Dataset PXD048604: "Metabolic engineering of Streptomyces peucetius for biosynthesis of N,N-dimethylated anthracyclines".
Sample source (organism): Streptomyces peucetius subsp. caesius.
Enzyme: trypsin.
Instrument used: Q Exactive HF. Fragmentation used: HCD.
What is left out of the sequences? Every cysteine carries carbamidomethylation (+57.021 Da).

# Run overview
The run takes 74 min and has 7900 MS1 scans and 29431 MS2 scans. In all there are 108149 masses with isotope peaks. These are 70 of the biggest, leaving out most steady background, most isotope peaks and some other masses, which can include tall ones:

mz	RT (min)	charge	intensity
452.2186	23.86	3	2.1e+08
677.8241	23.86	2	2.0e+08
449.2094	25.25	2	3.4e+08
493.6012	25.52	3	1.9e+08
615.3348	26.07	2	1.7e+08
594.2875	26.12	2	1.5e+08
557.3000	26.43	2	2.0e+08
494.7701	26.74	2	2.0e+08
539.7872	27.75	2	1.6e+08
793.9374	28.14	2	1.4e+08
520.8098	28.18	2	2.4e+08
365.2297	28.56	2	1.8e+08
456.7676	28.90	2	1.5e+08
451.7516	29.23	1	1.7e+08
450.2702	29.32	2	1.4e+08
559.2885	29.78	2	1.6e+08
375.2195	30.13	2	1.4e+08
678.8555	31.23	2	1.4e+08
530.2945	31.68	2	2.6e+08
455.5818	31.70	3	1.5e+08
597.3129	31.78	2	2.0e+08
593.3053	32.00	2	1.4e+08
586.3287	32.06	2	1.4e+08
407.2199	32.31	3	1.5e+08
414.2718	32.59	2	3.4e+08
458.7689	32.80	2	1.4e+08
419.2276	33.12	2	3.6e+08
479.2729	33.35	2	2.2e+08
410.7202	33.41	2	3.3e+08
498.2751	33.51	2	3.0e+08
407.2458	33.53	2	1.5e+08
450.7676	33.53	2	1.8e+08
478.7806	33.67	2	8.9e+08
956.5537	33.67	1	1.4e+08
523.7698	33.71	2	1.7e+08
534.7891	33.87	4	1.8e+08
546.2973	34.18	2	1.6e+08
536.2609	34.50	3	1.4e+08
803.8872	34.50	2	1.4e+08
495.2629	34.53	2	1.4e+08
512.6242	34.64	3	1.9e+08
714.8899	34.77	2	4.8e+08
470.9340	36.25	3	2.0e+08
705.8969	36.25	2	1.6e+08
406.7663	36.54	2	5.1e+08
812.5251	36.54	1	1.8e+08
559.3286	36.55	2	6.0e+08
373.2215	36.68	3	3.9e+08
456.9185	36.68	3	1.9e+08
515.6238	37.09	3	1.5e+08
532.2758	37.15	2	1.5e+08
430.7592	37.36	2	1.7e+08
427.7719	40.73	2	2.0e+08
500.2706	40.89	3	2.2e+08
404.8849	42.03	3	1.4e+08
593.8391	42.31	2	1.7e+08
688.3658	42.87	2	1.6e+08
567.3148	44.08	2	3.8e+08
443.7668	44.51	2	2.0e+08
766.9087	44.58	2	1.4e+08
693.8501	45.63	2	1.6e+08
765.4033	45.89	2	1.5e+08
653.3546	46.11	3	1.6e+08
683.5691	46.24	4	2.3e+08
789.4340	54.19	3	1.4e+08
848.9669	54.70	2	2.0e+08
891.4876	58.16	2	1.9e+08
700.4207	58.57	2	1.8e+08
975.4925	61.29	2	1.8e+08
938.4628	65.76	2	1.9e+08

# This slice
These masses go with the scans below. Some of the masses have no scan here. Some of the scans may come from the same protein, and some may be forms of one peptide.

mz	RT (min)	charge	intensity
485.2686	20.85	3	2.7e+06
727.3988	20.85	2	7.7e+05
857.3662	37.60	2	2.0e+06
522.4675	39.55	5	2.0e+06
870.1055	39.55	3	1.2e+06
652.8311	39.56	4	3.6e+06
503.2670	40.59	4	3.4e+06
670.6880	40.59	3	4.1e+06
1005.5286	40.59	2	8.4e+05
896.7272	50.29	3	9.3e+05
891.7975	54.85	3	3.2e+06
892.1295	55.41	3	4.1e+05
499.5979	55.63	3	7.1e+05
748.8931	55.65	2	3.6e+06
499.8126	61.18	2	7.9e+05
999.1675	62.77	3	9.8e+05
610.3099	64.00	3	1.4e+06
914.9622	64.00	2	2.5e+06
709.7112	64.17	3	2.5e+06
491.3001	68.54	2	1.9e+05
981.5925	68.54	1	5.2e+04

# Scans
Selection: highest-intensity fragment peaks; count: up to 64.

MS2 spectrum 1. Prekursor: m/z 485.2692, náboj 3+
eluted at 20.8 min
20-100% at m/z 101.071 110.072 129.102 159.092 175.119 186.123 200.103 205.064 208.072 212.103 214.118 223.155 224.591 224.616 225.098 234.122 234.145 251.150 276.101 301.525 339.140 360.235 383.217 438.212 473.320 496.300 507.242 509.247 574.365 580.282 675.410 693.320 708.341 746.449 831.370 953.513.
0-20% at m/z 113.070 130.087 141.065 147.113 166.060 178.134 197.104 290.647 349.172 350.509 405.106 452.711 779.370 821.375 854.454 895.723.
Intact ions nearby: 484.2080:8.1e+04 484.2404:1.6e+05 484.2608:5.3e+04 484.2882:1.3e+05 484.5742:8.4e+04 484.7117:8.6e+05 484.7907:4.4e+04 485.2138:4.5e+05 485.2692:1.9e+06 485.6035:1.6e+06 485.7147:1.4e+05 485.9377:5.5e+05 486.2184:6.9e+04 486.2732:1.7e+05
Explained peaks: 175.12 is y(1) | 360.24 is y(3) | 473.32 is y(4) | 574.37 is y(5) | 675.41 is y(6) | 746.45 is y(7) | 225.10 is b(2) | 339.14 is b(3) | 438.21 is b(4) | 509.25 is b(5) | 580.28 is b(6) | 290.65 is b(6)(2+) | 708.34 is b(7) | 779.37 is b(8) | 197.10 is a(2) | 186.12 is GK internal | 200.10 is AQ internal | 214.12 is NV internal | 101.07 is immonium Q | 110.07 is immonium H
Peptide: SHNVAAQATTLGKR [confident, 99%]

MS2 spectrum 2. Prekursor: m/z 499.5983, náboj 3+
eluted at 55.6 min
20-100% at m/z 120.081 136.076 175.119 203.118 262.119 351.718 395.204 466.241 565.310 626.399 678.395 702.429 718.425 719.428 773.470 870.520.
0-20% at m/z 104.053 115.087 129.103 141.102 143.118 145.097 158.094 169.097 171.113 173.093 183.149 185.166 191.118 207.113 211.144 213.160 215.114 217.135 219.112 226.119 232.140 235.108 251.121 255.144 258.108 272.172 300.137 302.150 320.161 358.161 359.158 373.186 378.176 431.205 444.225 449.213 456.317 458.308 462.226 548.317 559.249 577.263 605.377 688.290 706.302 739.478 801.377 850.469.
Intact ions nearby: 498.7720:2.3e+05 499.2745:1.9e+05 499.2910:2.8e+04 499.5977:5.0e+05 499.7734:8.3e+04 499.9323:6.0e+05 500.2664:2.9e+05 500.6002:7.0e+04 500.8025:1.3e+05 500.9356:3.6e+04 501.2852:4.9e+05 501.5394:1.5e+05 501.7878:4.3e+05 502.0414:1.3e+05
Explained peaks: 175.12 is y(1) | 232.14 is y(2) | 395.20 is y(3) | 466.24 is y(4) | 565.31 is y(5) | 678.40 is y(6) | 219.11 is b(2) | 320.16 is b(3) | 577.26 is b(6) | 706.30 is b(7) | 158.09 is y(1)-17 | 215.11 is y(2)-17 | 378.18 is y(3)-17 | 449.21 is y(4)-17 | 302.15 is b(3)-18 | 373.19 is b(4)-18 | 444.23 is b(5)-18 | 559.25 is b(6)-18 | 688.29 is b(7)-18 | 801.38 is b(8)-18 | 191.12 is a(2) | 143.12 is VA-28 internal | 145.10 is AT-28 internal | 171.11 is VA internal | 173.09 is AT internal | 185.17 is LV-28 internal | 207.11 is AY-28 internal | 213.16 is LV internal | 235.11 is AY internal | 258.11 is AAD internal | 358.16 is DEL internal | 359.16 is TAAD internal | 120.08 is immonium F | 136.08 is immonium Y
Peptide: FATAADELLVAYGR [confident, 99%]

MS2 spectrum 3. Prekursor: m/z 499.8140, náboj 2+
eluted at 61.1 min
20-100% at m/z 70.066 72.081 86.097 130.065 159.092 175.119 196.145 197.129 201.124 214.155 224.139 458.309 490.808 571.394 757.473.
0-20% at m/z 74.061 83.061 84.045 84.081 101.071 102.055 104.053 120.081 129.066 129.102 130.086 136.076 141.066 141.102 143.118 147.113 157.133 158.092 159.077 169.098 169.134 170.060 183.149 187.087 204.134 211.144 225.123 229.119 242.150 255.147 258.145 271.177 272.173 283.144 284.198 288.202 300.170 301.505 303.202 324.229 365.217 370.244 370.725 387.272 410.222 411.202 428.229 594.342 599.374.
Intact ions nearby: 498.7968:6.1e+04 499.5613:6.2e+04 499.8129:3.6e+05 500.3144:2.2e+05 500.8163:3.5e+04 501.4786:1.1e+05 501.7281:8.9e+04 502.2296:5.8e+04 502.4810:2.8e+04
Explained peaks: 175.12 is y(1) | 288.20 is y(2) | 387.27 is y(3) | 458.31 is y(4) | 571.39 is y(5) | 757.47 is y(6) | 242.15 is b(2) | 428.23 is b(3) | 158.09 is y(1)-17 | 271.18 is y(2)-17 | 370.24 is y(3)-17 | 370.73 is y(6)-17(2+) | 224.14 is b(2)-18 | 225.12 is b(2)-17 | 410.22 is b(3)-18 | 411.20 is b(3)-17 | 594.34 is b(5)-18 | 101.07 is a(1) | 214.16 is a(2) | 490.81 is precursor-18(2+) | 284.20 is LAV internal | 300.17 is LW internal | 72.08 is immonium V | 84.05 is immonium Q-17 | 86.10 is immonium L/I | 159.09 is immonium W
Peptide: QLWLAVLR [confident, 99%]

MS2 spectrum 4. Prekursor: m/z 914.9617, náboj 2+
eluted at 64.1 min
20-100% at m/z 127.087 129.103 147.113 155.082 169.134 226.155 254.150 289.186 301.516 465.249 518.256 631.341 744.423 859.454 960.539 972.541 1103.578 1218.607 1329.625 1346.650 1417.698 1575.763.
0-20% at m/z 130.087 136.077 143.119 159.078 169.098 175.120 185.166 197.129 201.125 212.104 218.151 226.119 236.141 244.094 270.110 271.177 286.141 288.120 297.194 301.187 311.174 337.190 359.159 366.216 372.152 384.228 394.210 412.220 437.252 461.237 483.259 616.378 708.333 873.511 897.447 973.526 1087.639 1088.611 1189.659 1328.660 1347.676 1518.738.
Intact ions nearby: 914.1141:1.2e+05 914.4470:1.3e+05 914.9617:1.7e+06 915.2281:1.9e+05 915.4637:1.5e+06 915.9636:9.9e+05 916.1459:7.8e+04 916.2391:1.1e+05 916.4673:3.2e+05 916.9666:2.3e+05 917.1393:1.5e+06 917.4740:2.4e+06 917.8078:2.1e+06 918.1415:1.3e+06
Explained peaks: 147.11 is y(1) | 218.15 is y(2) | 289.19 is y(3) | 461.24 is y(5) | 518.26 is y(6) | 631.34 is y(7) | 744.42 is y(8) | 859.45 is y(9) | 972.54 is y(10) | 1103.58 is y(11) | 1218.61 is y(12) | 1346.65 is y(13) | 1417.70 is y(14) | 1518.74 is y(15) | 1575.76 is y(16) | 155.08 is b(2) | 254.15 is b(3) | 311.17 is b(4) | 412.22 is b(5) | 483.26 is b(6) | 129.10 is y(1)-18 | 130.09 is y(1)-17 | 201.13 is y(2)-17 | 271.18 is y(3)-18 | 1328.66 is y(13)-18 | 1329.63 is y(13)-17 | 236.14 is b(3)-18 | 394.21 is b(5)-18 | 465.25 is b(6)-18 | 708.33 is b(8)-18 | 127.09 is a(2) | 226.16 is a(3) | 384.23 is a(5) | 159.08 is GT internal | 169.13 is PV-28 internal | 197.13 is PV internal | 244.09 is QD internal
Peptide: GPVGTAQDMLDLLGGDAAK [confident, 99%]

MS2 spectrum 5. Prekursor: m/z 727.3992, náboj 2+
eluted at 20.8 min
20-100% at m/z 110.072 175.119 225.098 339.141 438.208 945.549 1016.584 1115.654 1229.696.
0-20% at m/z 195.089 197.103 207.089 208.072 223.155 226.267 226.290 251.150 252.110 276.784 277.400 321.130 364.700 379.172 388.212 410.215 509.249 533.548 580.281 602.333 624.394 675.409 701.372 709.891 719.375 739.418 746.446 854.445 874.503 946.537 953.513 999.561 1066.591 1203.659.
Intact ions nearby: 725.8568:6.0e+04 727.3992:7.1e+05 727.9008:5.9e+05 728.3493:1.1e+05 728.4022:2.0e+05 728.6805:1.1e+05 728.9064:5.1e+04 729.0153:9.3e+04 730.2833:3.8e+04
Same neutral mass as scan 1, in a different charge state and at about the same time. Recurring here: scan 1's b(2), b(3), b(4), b(5), b(6), y(1), y(6) and y(7).
Explained peaks: 175.12 is y(1) | 675.41 is y(6) | 746.45 is y(7) | 874.50 is y(8) | 945.55 is y(9) | 1016.58 is y(10) | 1115.65 is y(11) | 1229.70 is y(12) | 225.10 is b(2) | 339.14 is b(3) | 438.21 is b(4) | 509.25 is b(5) | 580.28 is b(6) | 999.56 is y(10)-17 | 207.09 is b(2)-18 | 321.13 is b(3)-18 | 197.10 is a(2) | 410.22 is a(4) | 252.11 is HN internal | 110.07 is immonium H
Peptide: SHNVAAQATTLGKR [confident, 99%]

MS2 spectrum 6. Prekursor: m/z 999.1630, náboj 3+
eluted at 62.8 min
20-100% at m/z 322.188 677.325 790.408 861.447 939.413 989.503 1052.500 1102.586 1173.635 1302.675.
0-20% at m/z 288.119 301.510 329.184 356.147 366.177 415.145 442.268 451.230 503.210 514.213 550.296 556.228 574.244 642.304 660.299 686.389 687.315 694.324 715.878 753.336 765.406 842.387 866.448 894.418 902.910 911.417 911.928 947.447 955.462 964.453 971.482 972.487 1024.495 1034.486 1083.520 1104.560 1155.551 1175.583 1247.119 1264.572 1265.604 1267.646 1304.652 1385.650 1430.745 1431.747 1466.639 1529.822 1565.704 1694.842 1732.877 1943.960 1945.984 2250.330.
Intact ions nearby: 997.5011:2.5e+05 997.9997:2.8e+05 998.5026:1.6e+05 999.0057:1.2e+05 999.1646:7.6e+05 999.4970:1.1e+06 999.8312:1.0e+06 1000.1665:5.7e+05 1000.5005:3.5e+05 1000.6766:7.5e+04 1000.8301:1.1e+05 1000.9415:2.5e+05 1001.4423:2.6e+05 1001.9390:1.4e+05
Explained peaks: 322.19 is y(2) | 451.23 is y(3) | 677.33 is y(5) | 790.41 is y(6) | 861.45 is y(7) | 989.50 is y(8) | 1102.59 is y(9) | 1173.64 is y(10) | 1302.68 is y(11) | 1430.75 is y(12) | 715.88 is y(12)(2+) | 1529.82 is y(13) | 765.41 is y(13)(2+) | 866.45 is y(15)(2+) | 1943.96 is y(17) | 972.49 is y(17)(2+) | 1247.12 is y(22)(2+) | 288.12 is b(3) | 503.21 is b(5) | 574.24 is b(6) | 939.41 is b(9) | 1052.50 is b(10) | 1264.57 is b(12) | 1466.64 is b(14) | 1565.70 is b(15) | 911.93 is b(17)(2+) | 947.45 is b(18)(2+) | 660.30 is y(5)-17 | 971.48 is y(8)-18 | 556.23 is b(6)-18 | 1034.49 is b(10)-18 | 902.91 is b(17)-18(2+) | 911.42 is a(9) | 329.18 is KEA internal | 356.15 is PEE internal | 366.18 is LDH internal | 415.15 is PDSD internal | 442.27 is KEAL internal | 514.21 is PDSDV internal | 642.30 is PDSDVK internal | 1431.75 is y(12) M+1
Peptide: SAESQALDHLPDSDVKEALQAIPEEFR [confident, 99%]

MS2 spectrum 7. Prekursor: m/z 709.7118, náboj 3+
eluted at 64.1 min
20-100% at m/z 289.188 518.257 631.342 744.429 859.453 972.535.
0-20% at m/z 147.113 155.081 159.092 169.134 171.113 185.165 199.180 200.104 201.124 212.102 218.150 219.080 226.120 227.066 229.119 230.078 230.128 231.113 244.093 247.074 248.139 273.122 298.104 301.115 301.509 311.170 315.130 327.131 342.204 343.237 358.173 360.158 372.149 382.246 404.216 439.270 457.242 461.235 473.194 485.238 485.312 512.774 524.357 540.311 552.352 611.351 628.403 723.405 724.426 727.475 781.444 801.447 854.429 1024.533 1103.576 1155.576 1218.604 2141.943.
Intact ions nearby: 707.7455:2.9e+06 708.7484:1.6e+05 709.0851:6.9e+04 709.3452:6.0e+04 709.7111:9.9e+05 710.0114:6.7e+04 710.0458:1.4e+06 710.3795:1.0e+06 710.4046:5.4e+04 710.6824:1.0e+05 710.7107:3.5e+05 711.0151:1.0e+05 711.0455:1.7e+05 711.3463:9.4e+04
Compared with scan 4, the neutral mass is about 298.20 Da heavier. Recurring here: scan 4's y(5), y(6), y(7), y(8), y(9), y(10), y(11) and y(12). Moved by the same mass: that scan's b(3) to 552.35 (b(6) here).
Explained peaks: 147.11 is y(1) | 218.15 is y(2) | 289.19 is y(3) | 404.22 is y(4) | 461.24 is y(5) | 518.26 is y(6) | 631.34 is y(7) | 744.43 is y(8) | 859.45 is y(9) | 972.54 is y(10) | 1103.58 is y(11) | 1218.60 is y(12) | 171.11 is b(2) | 552.35 is b(6) | 1024.53 is b(11) | 512.77 is b(11)(2+) | 1155.58 is b(12) | 201.12 is y(2)-17 | 524.36 is a(6) | 155.08 is GP internal | 200.10 is AQ internal | 219.08 is DM-28 internal | 229.12 is LD internal | 230.08 is GGD internal | 244.09 is QD internal | 247.07 is DM internal | 301.12 is GGDA internal | 311.17 is GPVG internal | 315.13 is AQD internal | 342.20 is LDL internal | 358.17 is GTAQ internal | 360.16 is DML internal | 382.25 is KGPV internal
Peptide: GIKGPVGTAQDMLDLLGGDAAK [confident, 99%]

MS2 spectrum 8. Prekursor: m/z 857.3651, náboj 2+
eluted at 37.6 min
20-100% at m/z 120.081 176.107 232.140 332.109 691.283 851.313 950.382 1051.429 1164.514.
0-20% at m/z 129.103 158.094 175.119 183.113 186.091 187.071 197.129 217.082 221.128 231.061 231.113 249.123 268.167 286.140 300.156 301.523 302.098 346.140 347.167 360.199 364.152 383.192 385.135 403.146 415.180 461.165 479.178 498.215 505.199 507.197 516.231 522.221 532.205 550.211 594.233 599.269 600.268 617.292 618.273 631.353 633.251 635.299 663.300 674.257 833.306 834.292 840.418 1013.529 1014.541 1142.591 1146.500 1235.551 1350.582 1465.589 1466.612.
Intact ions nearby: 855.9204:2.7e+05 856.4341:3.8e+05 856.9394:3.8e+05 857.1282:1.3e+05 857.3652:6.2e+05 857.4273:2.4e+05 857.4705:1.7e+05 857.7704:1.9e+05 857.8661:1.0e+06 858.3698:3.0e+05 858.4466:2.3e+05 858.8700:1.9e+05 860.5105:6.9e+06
Explained peaks: 175.12 is y(1) | 232.14 is y(2) | 347.17 is y(3) | 507.20 is y(4) | 594.23 is y(5) | 691.28 is y(6) | 851.31 is y(7) | 950.38 is y(8) | 1051.43 is y(9) | 1164.51 is y(10) | 1235.55 is y(11) | 1350.58 is y(12) | 249.12 is b(2) | 364.15 is b(3) | 479.18 is b(4) | 550.21 is b(5) | 663.30 is b(6) | 158.09 is y(1)-17 | 674.26 is y(6)-17 | 833.31 is y(7)-18 | 834.29 is y(7)-17 | 1146.50 is y(10)-18 | 231.11 is b(2)-18 | 346.14 is b(3)-18 | 461.17 is b(4)-18 | 532.21 is b(5)-18 | 221.13 is a(2) | 522.22 is a(5) | 635.30 is a(6) | 187.07 is DA internal | 217.08 is TD internal | 231.06 is DD internal | 300.16 is DAL internal | 302.10 is DDA internal | 332.11 is TDD internal | 403.15 is TDDA internal | 415.18 is DDAL internal | 120.08 is immonium F
Peptide: FTDDALTVCPSCDGR [confident, 99%]

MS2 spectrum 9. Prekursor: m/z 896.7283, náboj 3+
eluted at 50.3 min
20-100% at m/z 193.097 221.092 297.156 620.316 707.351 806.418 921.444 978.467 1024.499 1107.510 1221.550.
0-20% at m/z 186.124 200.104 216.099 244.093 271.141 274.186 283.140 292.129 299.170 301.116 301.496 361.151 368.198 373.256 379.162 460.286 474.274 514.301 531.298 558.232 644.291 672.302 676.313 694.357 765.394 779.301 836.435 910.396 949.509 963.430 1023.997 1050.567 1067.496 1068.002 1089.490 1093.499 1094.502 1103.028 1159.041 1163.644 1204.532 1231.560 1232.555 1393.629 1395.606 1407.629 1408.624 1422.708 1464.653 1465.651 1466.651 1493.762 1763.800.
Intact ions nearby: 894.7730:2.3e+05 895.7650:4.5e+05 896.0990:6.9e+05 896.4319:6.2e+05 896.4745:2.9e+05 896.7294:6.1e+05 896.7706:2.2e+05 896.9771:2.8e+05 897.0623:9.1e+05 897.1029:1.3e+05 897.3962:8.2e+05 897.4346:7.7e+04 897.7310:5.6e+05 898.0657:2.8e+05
Explained peaks: 274.19 is y(2) | 373.26 is y(3) | 460.29 is y(4) | 620.32 is y(5) | 707.35 is y(6) | 806.42 is y(7) | 921.44 is y(8) | 978.47 is y(9) | 1107.51 is y(10) | 1221.55 is y(11) | 1407.63 is y(12) | 221.09 is b(2) | 292.13 is b(3) | 379.16 is b(4) | 910.40 is b(9) | 1089.49 is y(10)-18 | 1204.53 is y(11)-17 | 361.15 is b(4)-18 | 779.30 is b(8)-18 | 963.43 is b(10)-18 | 193.10 is a(2) | 216.10 is DQ-28 internal | 244.09 is DQ internal | 301.12 is GDQ internal | 558.23 is QWNE internal | 1408.62 is y(12) M+1
Peptide: GYASMTGELAGDQWNEGDVSCSVVR [confident, 99%]
Looks chimeric with: VAQAGSDLTLAAYGPMVK, 2+, precursor 896.47. Ions: 299.17 is b(3) | 474.27 is y(4) | 531.30 is y(5) | 694.36 is y(6) | 765.39 is y(7) | 836.44 is y(8) | 1050.57 is y(10) | 1163.64 is y(11) | 1493.76 is y(15)

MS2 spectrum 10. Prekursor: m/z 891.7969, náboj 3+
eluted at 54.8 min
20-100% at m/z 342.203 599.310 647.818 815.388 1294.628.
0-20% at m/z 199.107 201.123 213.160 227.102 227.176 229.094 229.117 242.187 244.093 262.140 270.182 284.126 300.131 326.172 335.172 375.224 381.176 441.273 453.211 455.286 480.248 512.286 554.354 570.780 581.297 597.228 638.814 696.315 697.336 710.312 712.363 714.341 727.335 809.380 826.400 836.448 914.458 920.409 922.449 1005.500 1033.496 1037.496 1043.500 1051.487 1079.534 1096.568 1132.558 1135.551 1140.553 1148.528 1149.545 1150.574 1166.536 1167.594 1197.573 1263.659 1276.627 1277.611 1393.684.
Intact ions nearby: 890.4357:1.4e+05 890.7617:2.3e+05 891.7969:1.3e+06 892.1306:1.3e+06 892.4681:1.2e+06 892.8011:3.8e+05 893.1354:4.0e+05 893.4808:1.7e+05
Explained peaks: 262.14 is y(2) | 375.22 is y(3) | 512.29 is y(4) | 599.31 is y(5) | 714.34 is y(6) | 815.39 is y(7) | 914.46 is y(8) | 1043.50 is y(9) | 1140.55 is y(10) | 570.78 is y(10)(2+) | 1197.57 is y(11) | 1294.63 is y(12) | 647.82 is y(12)(2+) | 1393.68 is y(13) | 229.12 is b(2) | 342.20 is b(3) | 455.29 is b(4) | 554.35 is b(5) | 1096.57 is b(11) | 1167.59 is b(12) | 1276.63 is y(12)-18 | 1277.61 is y(12)-17 | 638.81 is y(12)-18(2+) | 836.45 is b(8)-17 | 1079.53 is b(11)-17 | 1150.57 is b(12)-17 | 1263.66 is b(13)-17 | 201.12 is a(2) | 199.11 is PE-28 internal | 213.16 is LV internal | 227.10 is PE internal | 227.18 is IL internal | 229.09 is NN internal | 244.09 is ADG internal | 284.13 is GPE internal | 300.13 is NNA internal | 326.17 is PEV internal | 381.18 is PGPE internal | 441.27 is DILV internal | 453.21 is DSHL internal | 480.25 is PGPEV internal | 581.30 is PGPEVT internal
Peptide: LDILVNNAADGALVPGPEVTDSHLDK [confident, 99%]

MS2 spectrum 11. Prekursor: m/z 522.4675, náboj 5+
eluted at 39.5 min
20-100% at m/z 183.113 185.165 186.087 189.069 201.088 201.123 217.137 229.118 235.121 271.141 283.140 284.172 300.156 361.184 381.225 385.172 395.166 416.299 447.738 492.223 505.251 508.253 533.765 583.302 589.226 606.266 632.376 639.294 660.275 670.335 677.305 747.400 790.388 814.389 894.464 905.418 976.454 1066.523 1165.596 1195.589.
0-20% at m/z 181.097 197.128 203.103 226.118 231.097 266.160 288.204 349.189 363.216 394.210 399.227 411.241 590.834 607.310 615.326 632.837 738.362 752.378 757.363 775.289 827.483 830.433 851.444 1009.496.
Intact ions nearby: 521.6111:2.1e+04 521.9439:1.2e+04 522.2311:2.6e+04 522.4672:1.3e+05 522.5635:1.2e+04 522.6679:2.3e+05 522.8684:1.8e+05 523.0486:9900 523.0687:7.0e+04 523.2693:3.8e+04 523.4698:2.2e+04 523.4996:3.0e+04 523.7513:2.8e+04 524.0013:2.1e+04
Explained peaks: 284.17 is y(2) | 381.23 is y(3) | 583.30 is y(5) | 670.34 is y(6) | 757.36 is y(7) | 814.39 is y(8) | 1195.59 is y(12) | 639.29 is b(6) | 752.38 is b(7) | 851.44 is b(8) | 266.16 is y(2)-18 | 363.22 is y(3)-18 | 217.14 is a(2) | 283.14 is PGQ internal | 395.17 is AGHE internal
Peptide: LMAGHELVTEGFKPGQVGSSAMPHK [probable, 90%]
Looks chimeric with: GMDSPTADIANMGER, 3+, precursor 522.23. Ions: 189.07 is b(2) | 361.18 is y(3) | 492.22 is y(4) | 589.23 is b(6) | 606.27 is y(5) | 677.31 is y(6) | 775.29 is b(8) | 790.39 is y(7) | 905.42 is y(8) | 976.45 is y(9)

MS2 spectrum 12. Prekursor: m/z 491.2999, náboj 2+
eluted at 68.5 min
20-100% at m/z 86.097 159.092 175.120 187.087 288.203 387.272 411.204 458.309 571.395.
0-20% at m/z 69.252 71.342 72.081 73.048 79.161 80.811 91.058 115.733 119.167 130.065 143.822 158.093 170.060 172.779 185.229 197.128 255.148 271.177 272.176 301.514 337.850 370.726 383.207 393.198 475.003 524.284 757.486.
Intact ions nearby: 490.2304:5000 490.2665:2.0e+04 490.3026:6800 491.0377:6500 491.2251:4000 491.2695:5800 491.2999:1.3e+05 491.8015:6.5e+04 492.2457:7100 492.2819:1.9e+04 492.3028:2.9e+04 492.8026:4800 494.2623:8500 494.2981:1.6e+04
Against scan 3, this peptide measures about 17.03 Da lighter. Shared peaks include that scan's y(1), y(2), y(3), y(4) and y(5). Shifted by that mass: that scan's b(3) to 411.20.
Explained peaks: 175.12 is y(1) | 288.20 is y(2) | 387.27 is y(3) | 458.31 is y(4) | 571.40 is y(5) | 411.20 is b(3) | 524.28 is b(4) | 158.09 is y(1)-17 | 271.18 is y(2)-17 | 370.73 is y(6)-17(2+) | 393.20 is b(3)-18 | 197.13 is a(2) | 383.21 is a(3) | 72.08 is immonium V | 86.10 is immonium L/I | 159.09 is immonium W
Peptide: [Gln->pyro-Glu]-QLWLAVLR [confident, 99%]

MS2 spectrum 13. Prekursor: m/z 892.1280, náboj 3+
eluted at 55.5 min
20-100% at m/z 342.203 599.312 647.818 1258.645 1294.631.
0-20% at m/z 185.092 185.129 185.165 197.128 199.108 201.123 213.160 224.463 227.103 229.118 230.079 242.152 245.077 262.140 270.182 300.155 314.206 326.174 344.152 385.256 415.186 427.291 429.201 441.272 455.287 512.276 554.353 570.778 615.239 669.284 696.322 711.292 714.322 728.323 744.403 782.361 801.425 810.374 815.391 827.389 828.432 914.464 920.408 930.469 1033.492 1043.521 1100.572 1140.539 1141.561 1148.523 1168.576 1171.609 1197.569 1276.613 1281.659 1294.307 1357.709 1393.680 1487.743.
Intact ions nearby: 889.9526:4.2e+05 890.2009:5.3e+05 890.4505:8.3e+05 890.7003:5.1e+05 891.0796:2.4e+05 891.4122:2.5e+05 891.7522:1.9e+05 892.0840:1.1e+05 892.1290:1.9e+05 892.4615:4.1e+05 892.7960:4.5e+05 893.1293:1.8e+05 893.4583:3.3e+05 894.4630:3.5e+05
Relative to scan 10, the neutral mass is about 0.99 Da heavier. Shared peaks include scan 10's y(7), y(8), y(10), y(10)(2+), y(11), y(12), y(12)(2+) and y(13). Moved by the same mass: scan 10's b(12) to 1168.58.
Explained peaks: 262.14 is y(2) | 512.28 is y(4) | 599.31 is y(5) | 300.16 is y(5)(2+) | 815.39 is y(7) | 914.46 is y(8) | 1140.54 is y(10) | 570.78 is y(10)(2+) | 1197.57 is y(11) | 1294.63 is y(12) | 647.82 is y(12)(2+) | 1393.68 is y(13) | 229.12 is b(2) | 342.20 is b(3) | 455.29 is b(4) | 554.35 is b(5) | 1168.58 is b(12) | 1281.66 is b(13) | 696.32 is y(6)-18 | 1276.61 is y(12)-18 | 1141.56 is b(23)-18(2+) | 201.12 is a(2) | 314.21 is a(3) | 427.29 is a(4) | 185.13 is AL internal | 185.17 is LV-28 internal | 197.13 is VP internal | 199.11 is PE-28 internal | 213.16 is LV internal | 227.10 is PE internal | 441.27 is DILV internal
Peptide: LDILVNN[Deamidated]AADGALVPGPEVTDSHLDK [possible, 55%]; LDILVN[Deamidated]NAADGALVPGPEVTDSHLDK [possible, 40%]
The site of the modification is ambiguous.

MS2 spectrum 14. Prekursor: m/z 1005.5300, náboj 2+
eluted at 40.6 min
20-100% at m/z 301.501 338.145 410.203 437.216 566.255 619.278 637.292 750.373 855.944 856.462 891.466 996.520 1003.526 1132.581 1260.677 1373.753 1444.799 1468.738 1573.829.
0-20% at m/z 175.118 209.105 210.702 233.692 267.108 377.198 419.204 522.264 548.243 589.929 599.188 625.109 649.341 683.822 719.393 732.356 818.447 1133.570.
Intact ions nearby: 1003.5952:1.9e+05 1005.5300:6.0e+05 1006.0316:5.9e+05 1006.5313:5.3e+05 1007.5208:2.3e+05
Explained peaks: 175.12 is y(1) | 377.20 is y(3) | 719.39 is y(7) | 818.45 is y(8) | 1003.53 is y(10) | 1132.58 is y(11) | 1260.68 is y(12) | 1373.75 is y(13) | 1444.80 is y(14) | 1573.83 is y(15) | 855.94 is y(16)(2+) | 891.47 is y(17)(2+) | 437.22 is b(4) | 566.26 is b(5) | 637.29 is b(6) | 750.37 is b(7) | 419.20 is b(4)-18 | 548.24 is b(5)-18 | 619.28 is b(6)-18 | 732.36 is b(7)-18 | 996.52 is precursor-18(2+) | 209.11 is AH internal | 267.11 is HE internal | 338.15 is AHE internal
Peptide: EVAHEAIKENAVASALAMR [confident, 99%]

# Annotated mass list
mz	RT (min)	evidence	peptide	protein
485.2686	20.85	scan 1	SHNVAAQATTLGKR	purB
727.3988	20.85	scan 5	SHNVAAQATTLGKR	purB
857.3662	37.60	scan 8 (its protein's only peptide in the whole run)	FTDDALTVCPSCDGR	FmdB family transcriptional regulator (A0ABY6I7E9) (rests on one peptide)
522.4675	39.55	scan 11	LMAGHELVTEGFKPGQVGSSAMPHK	purB
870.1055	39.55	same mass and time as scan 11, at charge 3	LMAGHELVTEGFKPGQVGSSAMPHK	purB
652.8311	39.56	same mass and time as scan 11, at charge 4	LMAGHELVTEGFKPGQVGSSAMPHK	purB
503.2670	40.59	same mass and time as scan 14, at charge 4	EVAHEAIKENAVASALAMR	purB
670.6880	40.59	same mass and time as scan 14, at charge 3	EVAHEAIKENAVASALAMR	purB
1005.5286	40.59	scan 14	EVAHEAIKENAVASALAMR	purB
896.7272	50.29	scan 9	GYASMTGELAGDQWNEGDVSCSVVR	purB
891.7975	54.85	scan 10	LDILVNNAADGALVPGPEVTDSHLDK	-
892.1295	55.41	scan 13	LDILVNN[Deamidated]AADGALVPGPEVTDSHLDK (site uncertain)	-
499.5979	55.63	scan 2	FATAADELLVAYGR	purB
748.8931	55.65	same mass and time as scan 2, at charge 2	FATAADELLVAYGR	purB
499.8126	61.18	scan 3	QLWLAVLR	purB
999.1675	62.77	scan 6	SAESQALDHLPDSDVKEALQAIPEEFR	-
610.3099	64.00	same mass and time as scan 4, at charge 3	GPVGTAQDMLDLLGGDAAK	purB
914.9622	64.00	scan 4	GPVGTAQDMLDLLGGDAAK	purB
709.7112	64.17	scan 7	GIKGPVGTAQDMLDLLGGDAAK	purB
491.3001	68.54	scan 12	[Gln->pyro-Glu]-QLWLAVLR	purB
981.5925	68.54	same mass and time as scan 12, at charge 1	[Gln->pyro-Glu]-QLWLAVLR	purB

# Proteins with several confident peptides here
- Scans 1, 2, 3, 4, 5, 7, 9, 11, 12 and 14: 8 peptides of Adenylosuccinate lyase (purB, A0ABY6I271). These scans cover residues 38-45, 153-180, 192-213, 266-290, 308-332 and 392-410 of its 480 residues.